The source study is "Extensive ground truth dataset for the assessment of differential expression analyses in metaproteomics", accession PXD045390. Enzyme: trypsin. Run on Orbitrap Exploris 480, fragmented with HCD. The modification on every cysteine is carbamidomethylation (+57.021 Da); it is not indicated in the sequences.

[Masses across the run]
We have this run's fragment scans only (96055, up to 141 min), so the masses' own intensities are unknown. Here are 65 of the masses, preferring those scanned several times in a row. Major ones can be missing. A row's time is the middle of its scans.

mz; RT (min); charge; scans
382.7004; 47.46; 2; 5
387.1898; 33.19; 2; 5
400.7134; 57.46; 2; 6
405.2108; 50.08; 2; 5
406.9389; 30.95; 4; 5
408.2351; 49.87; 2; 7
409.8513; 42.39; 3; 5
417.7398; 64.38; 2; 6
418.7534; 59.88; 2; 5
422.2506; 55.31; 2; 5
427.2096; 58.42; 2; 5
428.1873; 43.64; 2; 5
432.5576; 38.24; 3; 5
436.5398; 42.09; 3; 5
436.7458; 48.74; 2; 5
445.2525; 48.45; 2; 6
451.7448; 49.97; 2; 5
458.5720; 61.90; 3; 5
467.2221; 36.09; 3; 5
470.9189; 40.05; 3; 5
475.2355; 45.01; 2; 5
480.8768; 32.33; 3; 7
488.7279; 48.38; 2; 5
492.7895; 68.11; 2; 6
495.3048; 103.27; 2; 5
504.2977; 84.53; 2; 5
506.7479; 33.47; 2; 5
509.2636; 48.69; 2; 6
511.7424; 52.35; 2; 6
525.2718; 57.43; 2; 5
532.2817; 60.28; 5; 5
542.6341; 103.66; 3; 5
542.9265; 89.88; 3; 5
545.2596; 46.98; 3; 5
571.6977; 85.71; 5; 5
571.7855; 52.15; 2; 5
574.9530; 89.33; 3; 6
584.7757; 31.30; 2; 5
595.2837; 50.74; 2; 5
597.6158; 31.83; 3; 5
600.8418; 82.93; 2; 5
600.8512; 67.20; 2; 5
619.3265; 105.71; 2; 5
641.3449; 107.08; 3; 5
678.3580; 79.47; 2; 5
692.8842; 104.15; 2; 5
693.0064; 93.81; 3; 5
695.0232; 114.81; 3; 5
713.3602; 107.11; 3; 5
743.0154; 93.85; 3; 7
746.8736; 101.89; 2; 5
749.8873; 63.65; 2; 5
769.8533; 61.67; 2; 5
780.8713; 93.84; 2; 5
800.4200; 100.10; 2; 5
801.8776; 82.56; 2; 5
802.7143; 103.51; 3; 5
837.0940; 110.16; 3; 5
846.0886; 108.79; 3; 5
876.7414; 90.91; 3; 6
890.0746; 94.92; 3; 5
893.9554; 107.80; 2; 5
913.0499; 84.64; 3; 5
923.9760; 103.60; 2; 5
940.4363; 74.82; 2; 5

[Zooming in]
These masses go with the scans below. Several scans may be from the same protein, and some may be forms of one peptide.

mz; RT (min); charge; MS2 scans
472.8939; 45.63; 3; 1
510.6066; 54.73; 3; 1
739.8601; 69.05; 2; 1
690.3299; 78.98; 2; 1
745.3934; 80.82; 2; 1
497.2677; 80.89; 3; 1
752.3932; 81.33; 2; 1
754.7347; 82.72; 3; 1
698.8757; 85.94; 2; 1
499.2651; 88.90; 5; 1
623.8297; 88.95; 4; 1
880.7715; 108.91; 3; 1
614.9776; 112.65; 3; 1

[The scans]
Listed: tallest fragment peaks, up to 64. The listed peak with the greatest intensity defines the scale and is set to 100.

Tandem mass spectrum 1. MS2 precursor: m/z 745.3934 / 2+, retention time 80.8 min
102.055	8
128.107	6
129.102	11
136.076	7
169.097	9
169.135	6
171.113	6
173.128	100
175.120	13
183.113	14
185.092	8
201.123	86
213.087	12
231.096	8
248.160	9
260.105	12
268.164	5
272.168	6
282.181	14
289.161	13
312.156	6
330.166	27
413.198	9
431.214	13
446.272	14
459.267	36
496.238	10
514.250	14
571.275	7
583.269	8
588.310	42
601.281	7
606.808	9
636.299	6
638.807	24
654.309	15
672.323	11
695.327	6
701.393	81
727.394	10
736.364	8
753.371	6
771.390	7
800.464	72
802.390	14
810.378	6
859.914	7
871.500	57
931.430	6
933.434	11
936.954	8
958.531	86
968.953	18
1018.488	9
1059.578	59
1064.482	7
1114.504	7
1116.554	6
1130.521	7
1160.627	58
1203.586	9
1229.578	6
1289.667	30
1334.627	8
Peak assignments: 102.055 [immonium E], 171.113 [internal-AV], 173.128 [a(2)], 175.120 [y(1)], 183.113 [b(2)-H2O], 201.123 [b(2)], 213.087 [internal-ET-H2O], 231.096 [internal-ET], 289.161 [y(2)], 312.156 [b(3)-H2O], 330.166 [b(3)], 431.214 [b(4)], 459.267 [y(4)], 514.250 [b(5)-H2O], 588.310 [y(5)], 601.281 [b(6)-H2O], 672.323 [b(7)-H2O], 701.393 [y(6)], 771.390 [b(8)-H2O], 800.464 [y(7)], 871.500 [y(8)], 958.531 [y(9)], 1059.578 [y(10)], 1160.627 [y(11)], 1289.667 [y(12)]
Rank 1: SLETTSAVIEGINR
Posterior probability: 0.99
Other contenders: none in contention
Likely co-fragmented peptide: VTVAM(ox)VDAVMSGKEPEVNDTK (3+, m/z 746.03): 248.160 [y(2)], 802.390 [y(7)], 931.430 [y(8)], 1116.554 [y(10)], 1203.586 [y(11)], 1334.627 [y(12)]

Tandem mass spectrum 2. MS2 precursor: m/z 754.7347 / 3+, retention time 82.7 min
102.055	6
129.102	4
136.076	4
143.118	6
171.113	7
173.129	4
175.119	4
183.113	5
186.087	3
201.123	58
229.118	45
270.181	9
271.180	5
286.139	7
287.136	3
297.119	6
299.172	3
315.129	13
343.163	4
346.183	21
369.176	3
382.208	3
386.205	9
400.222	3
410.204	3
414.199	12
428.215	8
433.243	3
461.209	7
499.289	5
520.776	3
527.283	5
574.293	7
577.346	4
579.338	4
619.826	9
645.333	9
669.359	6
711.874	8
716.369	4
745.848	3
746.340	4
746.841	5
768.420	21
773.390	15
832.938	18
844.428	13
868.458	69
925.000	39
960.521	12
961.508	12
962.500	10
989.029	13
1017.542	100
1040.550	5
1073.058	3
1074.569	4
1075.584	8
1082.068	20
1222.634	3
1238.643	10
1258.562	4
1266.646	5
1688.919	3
Peak assignments: 102.055 [immonium E], 143.118 [internal-VA-CO], 171.113 [internal-VA], 175.119 [y(1)], 186.087 [internal-GGA], 201.123 [a(2)], 229.118 [b(2)], 286.139 [b(3)], 299.172 [internal-GGAI], 315.129 [internal-EGGA], 343.163 [b(4)], 346.183 [y(4)], 386.205 [a(5)], 414.199 [b(5)], 461.209 [y(5)], 499.289 [a(6)], 520.776 [y(12)²⁺], 527.283 [b(6)], 574.293 [y(6)], 645.333 [y(7)], 711.874 [y(15)²⁺], 716.369 [y(8)], 768.420 [y(16)²⁺], 773.390 [y(9)], 832.938 [y(17)²⁺], 844.428 [y(10)], 868.458 [y(18)²⁺], 925.000 [y(19)²⁺], 960.521 [y(20)²⁺], 989.029 [y(21)²⁺], 1017.542 [y(22)²⁺], 1040.550 [y(12)], 1073.058 [y(23)-H2O²⁺], 1075.584 [b(11)-H2O], 1082.068 [y(23)²⁺], 1222.634 [b(12)], 1266.646 [y(14)]
Rank 1: VEGGAIAEIRPEPVAGAAIDGGGR
Posterior probability: 0.99
Other contenders: none in contention

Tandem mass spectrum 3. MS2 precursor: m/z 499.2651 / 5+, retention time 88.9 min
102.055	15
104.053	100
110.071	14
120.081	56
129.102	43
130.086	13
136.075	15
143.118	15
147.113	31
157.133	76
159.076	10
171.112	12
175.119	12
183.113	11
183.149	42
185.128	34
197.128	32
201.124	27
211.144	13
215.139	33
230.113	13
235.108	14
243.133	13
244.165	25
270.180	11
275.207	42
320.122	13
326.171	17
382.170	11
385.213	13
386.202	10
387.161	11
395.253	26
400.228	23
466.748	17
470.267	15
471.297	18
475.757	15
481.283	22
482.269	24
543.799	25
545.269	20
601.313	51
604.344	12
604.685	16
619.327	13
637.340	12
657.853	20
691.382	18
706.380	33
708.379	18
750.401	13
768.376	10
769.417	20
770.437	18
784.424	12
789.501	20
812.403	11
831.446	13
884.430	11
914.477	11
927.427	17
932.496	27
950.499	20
Peak assignments: 102.055 [a(1)], 104.053 [immonium M], 110.071 [immonium H], 120.081 [immonium F], 129.102 [y(1)-H2O], 130.086 [y(1)-NH3], 143.118 [internal-GI-CO], 147.113 [y(1)], 157.133 [internal-IA-CO], 171.112 [internal-GI], 183.149 [internal-PI-CO], 185.128 [internal-IA], 211.144 [internal-PI], 215.139 [a(2)], 243.133 [b(2)], 275.207 [y(2)], 320.122 [internal-DFG], 326.171 [internal-PID], 385.213 [y(6)²⁺], 466.748 [b(9)-H2O²⁺], 470.267 [y(8)²⁺], 475.757 [b(9)²⁺], 543.799 [y(9)²⁺], 601.313 [y(10)²⁺], 637.340 [b(12)-H2O²⁺], 657.853 [y(11)²⁺], 706.380 [y(12)²⁺], 769.417 [y(6)], 831.446 [b(8)-H2O], 932.496 [b(9)-H2O], 950.499 [b(9)]
Rank 1: EIAPRPNATMPIDFGIHELDKK
Posterior probability: 0.90
Other contenders: none in contention

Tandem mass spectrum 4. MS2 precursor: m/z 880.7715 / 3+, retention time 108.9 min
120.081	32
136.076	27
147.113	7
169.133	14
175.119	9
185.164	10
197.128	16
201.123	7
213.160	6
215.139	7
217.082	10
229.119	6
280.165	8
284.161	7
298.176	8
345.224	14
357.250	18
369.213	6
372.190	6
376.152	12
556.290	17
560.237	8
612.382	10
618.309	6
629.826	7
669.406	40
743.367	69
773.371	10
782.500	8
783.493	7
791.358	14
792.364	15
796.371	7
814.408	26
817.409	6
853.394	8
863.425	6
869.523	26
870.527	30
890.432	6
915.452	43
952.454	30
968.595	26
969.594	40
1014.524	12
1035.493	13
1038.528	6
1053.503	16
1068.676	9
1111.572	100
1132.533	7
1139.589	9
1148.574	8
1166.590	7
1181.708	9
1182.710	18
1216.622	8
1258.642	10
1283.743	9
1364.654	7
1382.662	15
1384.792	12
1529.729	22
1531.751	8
Peak assignments: 120.081 [immonium F], 169.133 [internal-PV-CO], 175.119 [y(1)], 197.128 [internal-PV], 201.123 [internal-VT], 215.139 [internal-TI], 217.082 [internal-SE], 280.165 [internal-PVT-H2O], 298.176 [internal-PVT], 369.213 [internal-PVTA], 372.190 [y(7)²⁺], 556.290 [y(11)²⁺], 618.309 [b(12)-H2O²⁺], 629.826 [y(12)²⁺], 743.367 [y(7)], 796.371 [b(7)], 814.408 [y(8)], 853.394 [b(8)], 863.425 [b(16)²⁺], 915.452 [y(9)], 952.454 [b(9)], 1014.524 [y(10)], 1035.493 [b(10)-H2O], 1053.503 [b(10)], 1111.572 [y(11)], 1148.574 [b(11)-H2O], 1166.590 [b(11)], 1258.642 [y(12)], 1364.654 [b(13)-H2O], 1382.662 [b(13)], 1529.729 [b(14)]
Rank 1: VAEMHDLGVTISEFPVTAPAAEEAR
Posterior probability: 0.99
Other contenders: none in contention
Likely co-fragmented peptide: DIM(ox)TTNVVSIGPAVGIR (2+, m/z 879.97): 229.119 [b(2)], 345.224 [y(3)], 376.152 [b(3)], 612.382 [y(6)], 669.406 [y(7)], 791.358 [b(7)], 869.523 [y(9)], 890.432 [b(8)], 968.595 [y(10)]

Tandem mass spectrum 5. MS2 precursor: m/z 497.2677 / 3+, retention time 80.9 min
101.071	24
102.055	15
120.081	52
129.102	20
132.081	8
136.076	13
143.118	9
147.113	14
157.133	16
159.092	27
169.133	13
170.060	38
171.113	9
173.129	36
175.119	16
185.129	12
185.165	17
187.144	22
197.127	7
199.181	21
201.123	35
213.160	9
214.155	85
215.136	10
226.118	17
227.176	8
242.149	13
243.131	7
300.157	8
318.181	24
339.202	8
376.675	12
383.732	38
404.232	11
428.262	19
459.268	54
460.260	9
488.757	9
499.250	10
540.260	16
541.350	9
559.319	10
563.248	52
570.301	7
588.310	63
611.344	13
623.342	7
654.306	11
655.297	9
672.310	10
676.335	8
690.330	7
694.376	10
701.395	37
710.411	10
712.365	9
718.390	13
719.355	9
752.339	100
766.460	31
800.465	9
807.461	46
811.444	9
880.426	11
Same neutral mass as scan 1, in a different charge state and at about the same time. Shared peaks include that scan's b(2), y(1), y(4), y(5), y(6) and y(7).
Peak assignments: 102.055 [immonium E], 173.129 [a(2)], 175.119 [y(1)], 201.123 [b(2)], 300.157 [internal-IEG], 459.268 [y(4)], 570.301 [y(5)-H2O], 588.310 [y(5)], 690.330 [b(7)], 701.395 [y(6)], 800.465 [y(7)]
Rank 1: SLETTSAVIEGINR
Posterior probability: 0.90
Other contenders: none in contention

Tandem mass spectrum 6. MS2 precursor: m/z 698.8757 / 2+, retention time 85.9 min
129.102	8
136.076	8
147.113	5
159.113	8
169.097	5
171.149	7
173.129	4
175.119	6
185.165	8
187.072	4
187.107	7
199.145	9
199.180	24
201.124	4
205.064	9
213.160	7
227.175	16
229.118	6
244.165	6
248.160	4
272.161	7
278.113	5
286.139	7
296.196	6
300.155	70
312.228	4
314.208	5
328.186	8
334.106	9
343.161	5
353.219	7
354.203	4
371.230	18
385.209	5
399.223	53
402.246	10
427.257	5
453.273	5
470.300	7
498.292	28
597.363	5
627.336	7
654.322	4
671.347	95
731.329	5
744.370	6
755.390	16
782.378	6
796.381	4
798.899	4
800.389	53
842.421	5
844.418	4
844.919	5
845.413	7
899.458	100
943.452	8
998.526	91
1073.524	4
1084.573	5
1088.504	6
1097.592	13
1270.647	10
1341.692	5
Peak assignments: 171.149 [internal-VV-CO], 175.119 [y(1)], 185.165 [internal-LV-CO], 187.072 [b(2)], 199.145 [internal-VV], 201.124 [internal-DL-CO], 213.160 [internal-LV], 229.118 [internal-DL], 272.161 [a(3)], 286.139 [internal-GDI], 300.155 [b(3)], 312.228 [internal-LVV], 328.186 [internal-DLV], 343.161 [internal-DIN], 371.230 [a(4)], 399.223 [b(4)], 402.246 [y(3)], 427.257 [internal-DLVV], 470.300 [a(5)], 498.292 [b(5)], 597.363 [b(6)], 654.322 [y(6)-NH3], 671.347 [y(6)], 782.378 [y(7)-H2O], 800.389 [y(7)], 899.458 [y(8)], 998.526 [y(9)], 1097.592 [y(10)]
Rank 1: ADLVVVEPGDINR
Posterior probability: 0.99
Other contenders: none in contention

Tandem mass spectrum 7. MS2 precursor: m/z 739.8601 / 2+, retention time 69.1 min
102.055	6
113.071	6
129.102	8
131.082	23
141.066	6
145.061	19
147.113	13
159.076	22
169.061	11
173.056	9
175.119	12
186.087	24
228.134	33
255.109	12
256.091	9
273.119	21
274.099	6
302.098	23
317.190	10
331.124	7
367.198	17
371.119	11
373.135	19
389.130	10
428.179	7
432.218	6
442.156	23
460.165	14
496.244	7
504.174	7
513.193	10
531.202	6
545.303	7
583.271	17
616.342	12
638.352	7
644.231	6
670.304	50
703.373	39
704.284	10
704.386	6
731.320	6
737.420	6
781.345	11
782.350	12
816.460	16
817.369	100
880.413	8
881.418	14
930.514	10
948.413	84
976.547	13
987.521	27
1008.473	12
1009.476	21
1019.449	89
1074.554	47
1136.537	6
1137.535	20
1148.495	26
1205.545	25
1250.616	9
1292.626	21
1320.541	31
Peak assignments: 169.061 [b(2)-NH3], 175.119 [y(1)], 186.087 [b(2)], 255.109 [b(3)-H2O], 256.091 [b(3)-NH3], 273.119 [b(3)], 317.190 [y(3)], 432.218 [y(4)], 545.303 [y(5)], 616.342 [y(6)], 703.373 [y(7)], 816.460 [y(8)], 987.521 [y(10)], 1074.554 [y(11)], 1292.626 [y(13)]
Rank 1: GQSMSGNLSALDAAR via the M+1 peak
Posterior probability: 0.99
Other contenders: none in contention

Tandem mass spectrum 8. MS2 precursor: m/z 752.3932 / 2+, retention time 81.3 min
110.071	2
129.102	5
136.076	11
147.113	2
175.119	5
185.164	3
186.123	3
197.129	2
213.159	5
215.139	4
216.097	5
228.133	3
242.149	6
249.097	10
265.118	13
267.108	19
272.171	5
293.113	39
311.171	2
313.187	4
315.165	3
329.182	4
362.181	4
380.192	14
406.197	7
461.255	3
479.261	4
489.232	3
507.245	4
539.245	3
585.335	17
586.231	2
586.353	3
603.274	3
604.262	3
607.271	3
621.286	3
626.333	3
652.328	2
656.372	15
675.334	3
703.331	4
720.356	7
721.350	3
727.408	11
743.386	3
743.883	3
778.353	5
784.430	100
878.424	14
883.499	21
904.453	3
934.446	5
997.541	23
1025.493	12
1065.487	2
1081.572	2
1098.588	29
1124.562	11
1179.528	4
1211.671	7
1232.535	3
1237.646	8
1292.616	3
Peak assignments: 136.076 [immonium Y], 175.119 [y(1)], 197.129 [internal-IT-H2O], 215.139 [internal-IT], 216.097 [internal-TN], 228.133 [internal-VGA], 265.118 [a(2)], 293.113 [b(2)], 311.171 [internal-AAPA], 315.165 [internal-TNV], 329.182 [internal-ITN], 406.197 [b(3)], 489.232 [b(4)-H2O], 507.245 [b(4)], 585.335 [y(5)], 603.274 [b(5)-H2O], 604.262 [b(5)-NH3], 621.286 [b(5)], 656.372 [y(6)], 703.331 [b(6)-NH3], 720.356 [b(6)], 727.408 [y(7)], 743.386 [p-H2O²⁺], 743.883 [p-NH3²⁺], 784.430 [y(8)], 883.499 [y(9)], 997.541 [y(10)], 1098.588 [y(11)], 1211.671 [y(12)]
Rank 1: YEITNVGAAPALER
Posterior probability: 0.99
Other contenders: none in contention
Likely co-fragmented peptide: IVINMGVGEATADSK (2+, m/z 752.88): 147.113 [y(1)], 213.159 [b(2)], 778.353 [y(8)], 934.446 [y(10)], 1065.487 [y(11)], 1179.528 [y(12)], 1292.616 [y(13)]

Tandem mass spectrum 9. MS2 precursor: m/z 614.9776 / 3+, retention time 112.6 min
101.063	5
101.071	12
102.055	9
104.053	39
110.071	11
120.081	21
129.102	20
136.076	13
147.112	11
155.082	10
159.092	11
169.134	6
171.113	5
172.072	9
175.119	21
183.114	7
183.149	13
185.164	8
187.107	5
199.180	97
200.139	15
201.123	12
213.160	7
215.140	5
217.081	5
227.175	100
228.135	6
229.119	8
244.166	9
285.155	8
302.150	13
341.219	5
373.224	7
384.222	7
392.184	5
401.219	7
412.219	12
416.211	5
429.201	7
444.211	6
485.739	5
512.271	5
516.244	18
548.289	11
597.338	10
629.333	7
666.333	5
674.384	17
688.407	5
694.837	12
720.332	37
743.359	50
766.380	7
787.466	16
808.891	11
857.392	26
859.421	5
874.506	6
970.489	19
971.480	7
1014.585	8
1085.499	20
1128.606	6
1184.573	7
Peak assignments: 102.055 [immonium E], 104.053 [immonium M], 110.071 [immonium H], 120.081 [immonium F], 155.082 [internal-PG], 175.119 [y(1)], 199.180 [a(2)], 201.123 [internal-DL-CO], 227.175 [b(2)], 229.119 [internal-DL], 302.150 [internal-PGF], 401.219 [internal-PGFV], 429.201 [y(7)²⁺], 485.739 [y(8)²⁺], 516.244 [internal-PGFVD], 548.289 [y(4)], 629.333 [internal-PGFVDL], 666.333 [y(11)²⁺], 694.837 [y(12)²⁺], 720.332 [y(6)], 743.359 [y(13)²⁺], 808.891 [y(14)²⁺], 857.392 [y(7)], 970.489 [y(8)], 1085.499 [y(9)], 1184.573 [y(10)]
Rank 1: LLMPGFVDLHGDMIER
Posterior probability: 0.99
Other contenders: none in contention

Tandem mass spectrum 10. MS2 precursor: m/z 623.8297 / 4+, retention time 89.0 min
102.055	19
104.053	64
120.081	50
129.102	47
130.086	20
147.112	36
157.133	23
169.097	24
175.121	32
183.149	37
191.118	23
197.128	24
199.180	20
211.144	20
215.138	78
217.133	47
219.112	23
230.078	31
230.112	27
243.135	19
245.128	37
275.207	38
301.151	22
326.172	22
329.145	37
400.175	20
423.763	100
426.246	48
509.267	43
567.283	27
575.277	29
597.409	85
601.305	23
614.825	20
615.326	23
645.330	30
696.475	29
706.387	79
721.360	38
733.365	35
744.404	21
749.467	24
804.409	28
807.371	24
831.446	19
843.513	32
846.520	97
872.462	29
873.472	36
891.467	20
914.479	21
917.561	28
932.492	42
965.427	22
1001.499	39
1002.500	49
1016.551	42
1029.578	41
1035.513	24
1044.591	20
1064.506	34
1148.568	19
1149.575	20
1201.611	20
The same neutral mass as scan 3, in a different charge state and at about the same time. Shared peaks include scan 3's b(2), y(1), y(2), y(10)²⁺ and y(12)²⁺.
Peak assignments: 102.055 [a(1)], 104.053 [immonium M], 120.081 [immonium F], 129.102 [y(1)-H2O], 130.086 [y(1)-NH3], 147.112 [y(1)], 215.138 [a(2)], 243.135 [b(2)], 275.207 [y(2)], 326.172 [internal-PID], 601.305 [y(10)²⁺], 615.326 [y(5)-NH3], 706.387 [y(12)²⁺], 831.446 [b(8)-H2O], 932.492 [b(9)-H2O], 1064.506 [b(10)-NH3], 1201.611 [y(10)]
Rank 1: EIAPRPNATMPIDFGIHELDKK
Posterior probability: 0.60
Other contenders: none in contention
Likely co-fragmented peptide: DGGVAPPILPPGR (2+, m/z 623.35): 230.078 [b(3)], 329.145 [b(4)], 426.246 [y(4)], 749.467 [y(7)], 846.520 [y(8)]

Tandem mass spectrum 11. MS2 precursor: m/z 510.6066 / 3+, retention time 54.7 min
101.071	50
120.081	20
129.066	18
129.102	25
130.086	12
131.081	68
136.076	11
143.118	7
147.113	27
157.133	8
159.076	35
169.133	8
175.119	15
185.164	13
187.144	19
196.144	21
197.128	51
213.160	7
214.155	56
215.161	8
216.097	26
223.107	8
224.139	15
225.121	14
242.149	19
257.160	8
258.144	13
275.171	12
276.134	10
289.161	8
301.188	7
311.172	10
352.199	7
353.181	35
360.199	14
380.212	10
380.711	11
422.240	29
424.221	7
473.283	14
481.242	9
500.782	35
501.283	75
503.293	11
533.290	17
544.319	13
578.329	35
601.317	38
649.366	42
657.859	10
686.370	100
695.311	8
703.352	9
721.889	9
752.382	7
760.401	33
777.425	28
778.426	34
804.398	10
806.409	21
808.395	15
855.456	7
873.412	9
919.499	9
Peak assignments: 101.071 [immonium Q], 131.081 [a(2)], 159.076 [b(2)], 175.119 [y(1)], 216.097 [b(3)], 242.149 [internal-AGL], 258.144 [internal-GLS], 311.172 [b(4)-H2O], 360.199 [y(3)], 422.240 [y(8)²⁺], 473.283 [y(4)], 544.319 [y(5)], 601.317 [y(11)²⁺], 657.859 [y(12)²⁺], 686.370 [y(13)²⁺], 721.889 [y(14)²⁺], 873.412 [b(9)]
Rank 1: SAGLSDRGEIAIGQR
Posterior probability: 0.99
Other contenders: none in contention

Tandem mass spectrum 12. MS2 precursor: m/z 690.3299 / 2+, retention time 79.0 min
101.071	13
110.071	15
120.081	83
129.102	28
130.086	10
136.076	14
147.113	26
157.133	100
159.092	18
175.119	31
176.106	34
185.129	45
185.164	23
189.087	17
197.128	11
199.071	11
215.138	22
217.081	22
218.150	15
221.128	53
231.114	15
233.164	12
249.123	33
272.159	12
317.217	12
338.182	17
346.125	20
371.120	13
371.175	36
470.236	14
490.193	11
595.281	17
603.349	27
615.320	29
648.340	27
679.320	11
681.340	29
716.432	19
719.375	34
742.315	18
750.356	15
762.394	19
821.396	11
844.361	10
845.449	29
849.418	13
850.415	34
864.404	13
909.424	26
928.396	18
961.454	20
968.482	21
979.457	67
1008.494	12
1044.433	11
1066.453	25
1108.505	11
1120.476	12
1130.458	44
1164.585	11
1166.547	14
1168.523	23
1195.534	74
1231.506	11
Peak assignments: 129.102 [y(1)-H2O], 130.086 [y(1)-NH3], 147.113 [y(1)], 157.133 [a(2)], 185.129 [b(2)], 218.150 [y(2)], 272.159 [b(3)], 317.217 [y(3)], 346.125 [internal-SEE], 648.340 [y(6)], 719.375 [y(7)], 850.415 [y(8)], 961.454 [y(9)-H2O], 979.457 [y(9)], 1108.505 [y(10)], 1195.534 [y(11)]
Rank 1: AISEEMAAEMVAK
Posterior probability: 0.99
Other contenders: none in contention
Likely co-fragmented peptide: FTSDWM(ox)QEYR (2+, m/z 689.79): 175.119 [y(1)], 249.123 [b(2)], 338.182 [y(2)], 595.281 [y(4)], 742.315 [y(5)], 928.396 [y(6)], 1130.458 [y(8)], 1231.506 [y(9)]

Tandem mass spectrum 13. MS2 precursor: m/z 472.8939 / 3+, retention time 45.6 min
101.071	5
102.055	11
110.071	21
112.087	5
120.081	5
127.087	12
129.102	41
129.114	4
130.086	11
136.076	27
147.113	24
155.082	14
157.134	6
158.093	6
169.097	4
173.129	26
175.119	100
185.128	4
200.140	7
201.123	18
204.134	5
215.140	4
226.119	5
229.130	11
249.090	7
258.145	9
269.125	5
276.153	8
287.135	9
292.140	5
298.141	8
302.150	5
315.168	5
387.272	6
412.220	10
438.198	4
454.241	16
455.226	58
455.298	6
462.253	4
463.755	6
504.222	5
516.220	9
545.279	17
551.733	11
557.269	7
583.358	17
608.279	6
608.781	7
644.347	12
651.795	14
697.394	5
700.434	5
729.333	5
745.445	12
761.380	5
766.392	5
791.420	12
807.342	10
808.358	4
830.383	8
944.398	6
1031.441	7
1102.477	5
Peak assignments: 102.055 [immonium E], 110.071 [immonium H], 129.102 [y(1)-H2O], 130.086 [y(1)-NH3], 147.113 [y(1)], 173.129 [a(2)], 201.123 [b(2)], 258.145 [y(2)-H2O], 276.153 [y(2)], 462.253 [y(4)], 516.220 [y(9)²⁺], 551.733 [y(10)²⁺], 608.279 [y(11)²⁺], 608.781 [y(11)²⁺ iso1], 651.795 [y(12)²⁺], 807.342 [y(7)], 944.398 [y(8)], 1031.441 [y(9)], 1102.477 [y(10)]
Rank 1: LSLASHDDDSVEK via the M+1 peak
Posterior probability: 0.99
Other contenders: none in contention

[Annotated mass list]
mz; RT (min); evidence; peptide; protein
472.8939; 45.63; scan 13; LSLASHDDDSVEK via the M+1 peak; phnM2
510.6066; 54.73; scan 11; SAGLSDRGEIAIGQR; phnM2
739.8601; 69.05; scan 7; GQSMSGNLSALDAAR via the M+1 peak; phnM2
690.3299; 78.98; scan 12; AISEEMAAEMVAK; phnM2
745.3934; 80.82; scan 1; SLETTSAVIEGINR; phnM2
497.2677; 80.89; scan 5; SLETTSAVIEGINR; phnM2
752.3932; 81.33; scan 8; YEITNVGAAPALER; phnM2
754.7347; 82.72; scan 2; VEGGAIAEIRPEPVAGAAIDGGGR; phnM2
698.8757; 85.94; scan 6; ADLVVVEPGDINR; phnM2
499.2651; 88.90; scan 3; EIAPRPNATMPIDFGIHELDKK; phnM2
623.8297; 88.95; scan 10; EIAPRPNATMPIDFGIHELDKK (uncertain); phnM2, if the peptide is right
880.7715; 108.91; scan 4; VAEMHDLGVTISEFPVTAPAAEEAR; phnM2
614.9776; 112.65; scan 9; LLMPGFVDLHGDMIER; phnM2

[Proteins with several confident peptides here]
- Scans 1, 2, 3, 4, 5, 6, 7, 8, 9, 11, 12 and 13: 11 peptides of Phosphonate metabolism protein (phnM2, Q1MIX1, Rhizobium johnstonii). These scans cover residues 22-83, 109-122, 137-150, 187-199, 225-262, 278-292 and 337-364 of its 389 residues. Scan 10 may belong here too.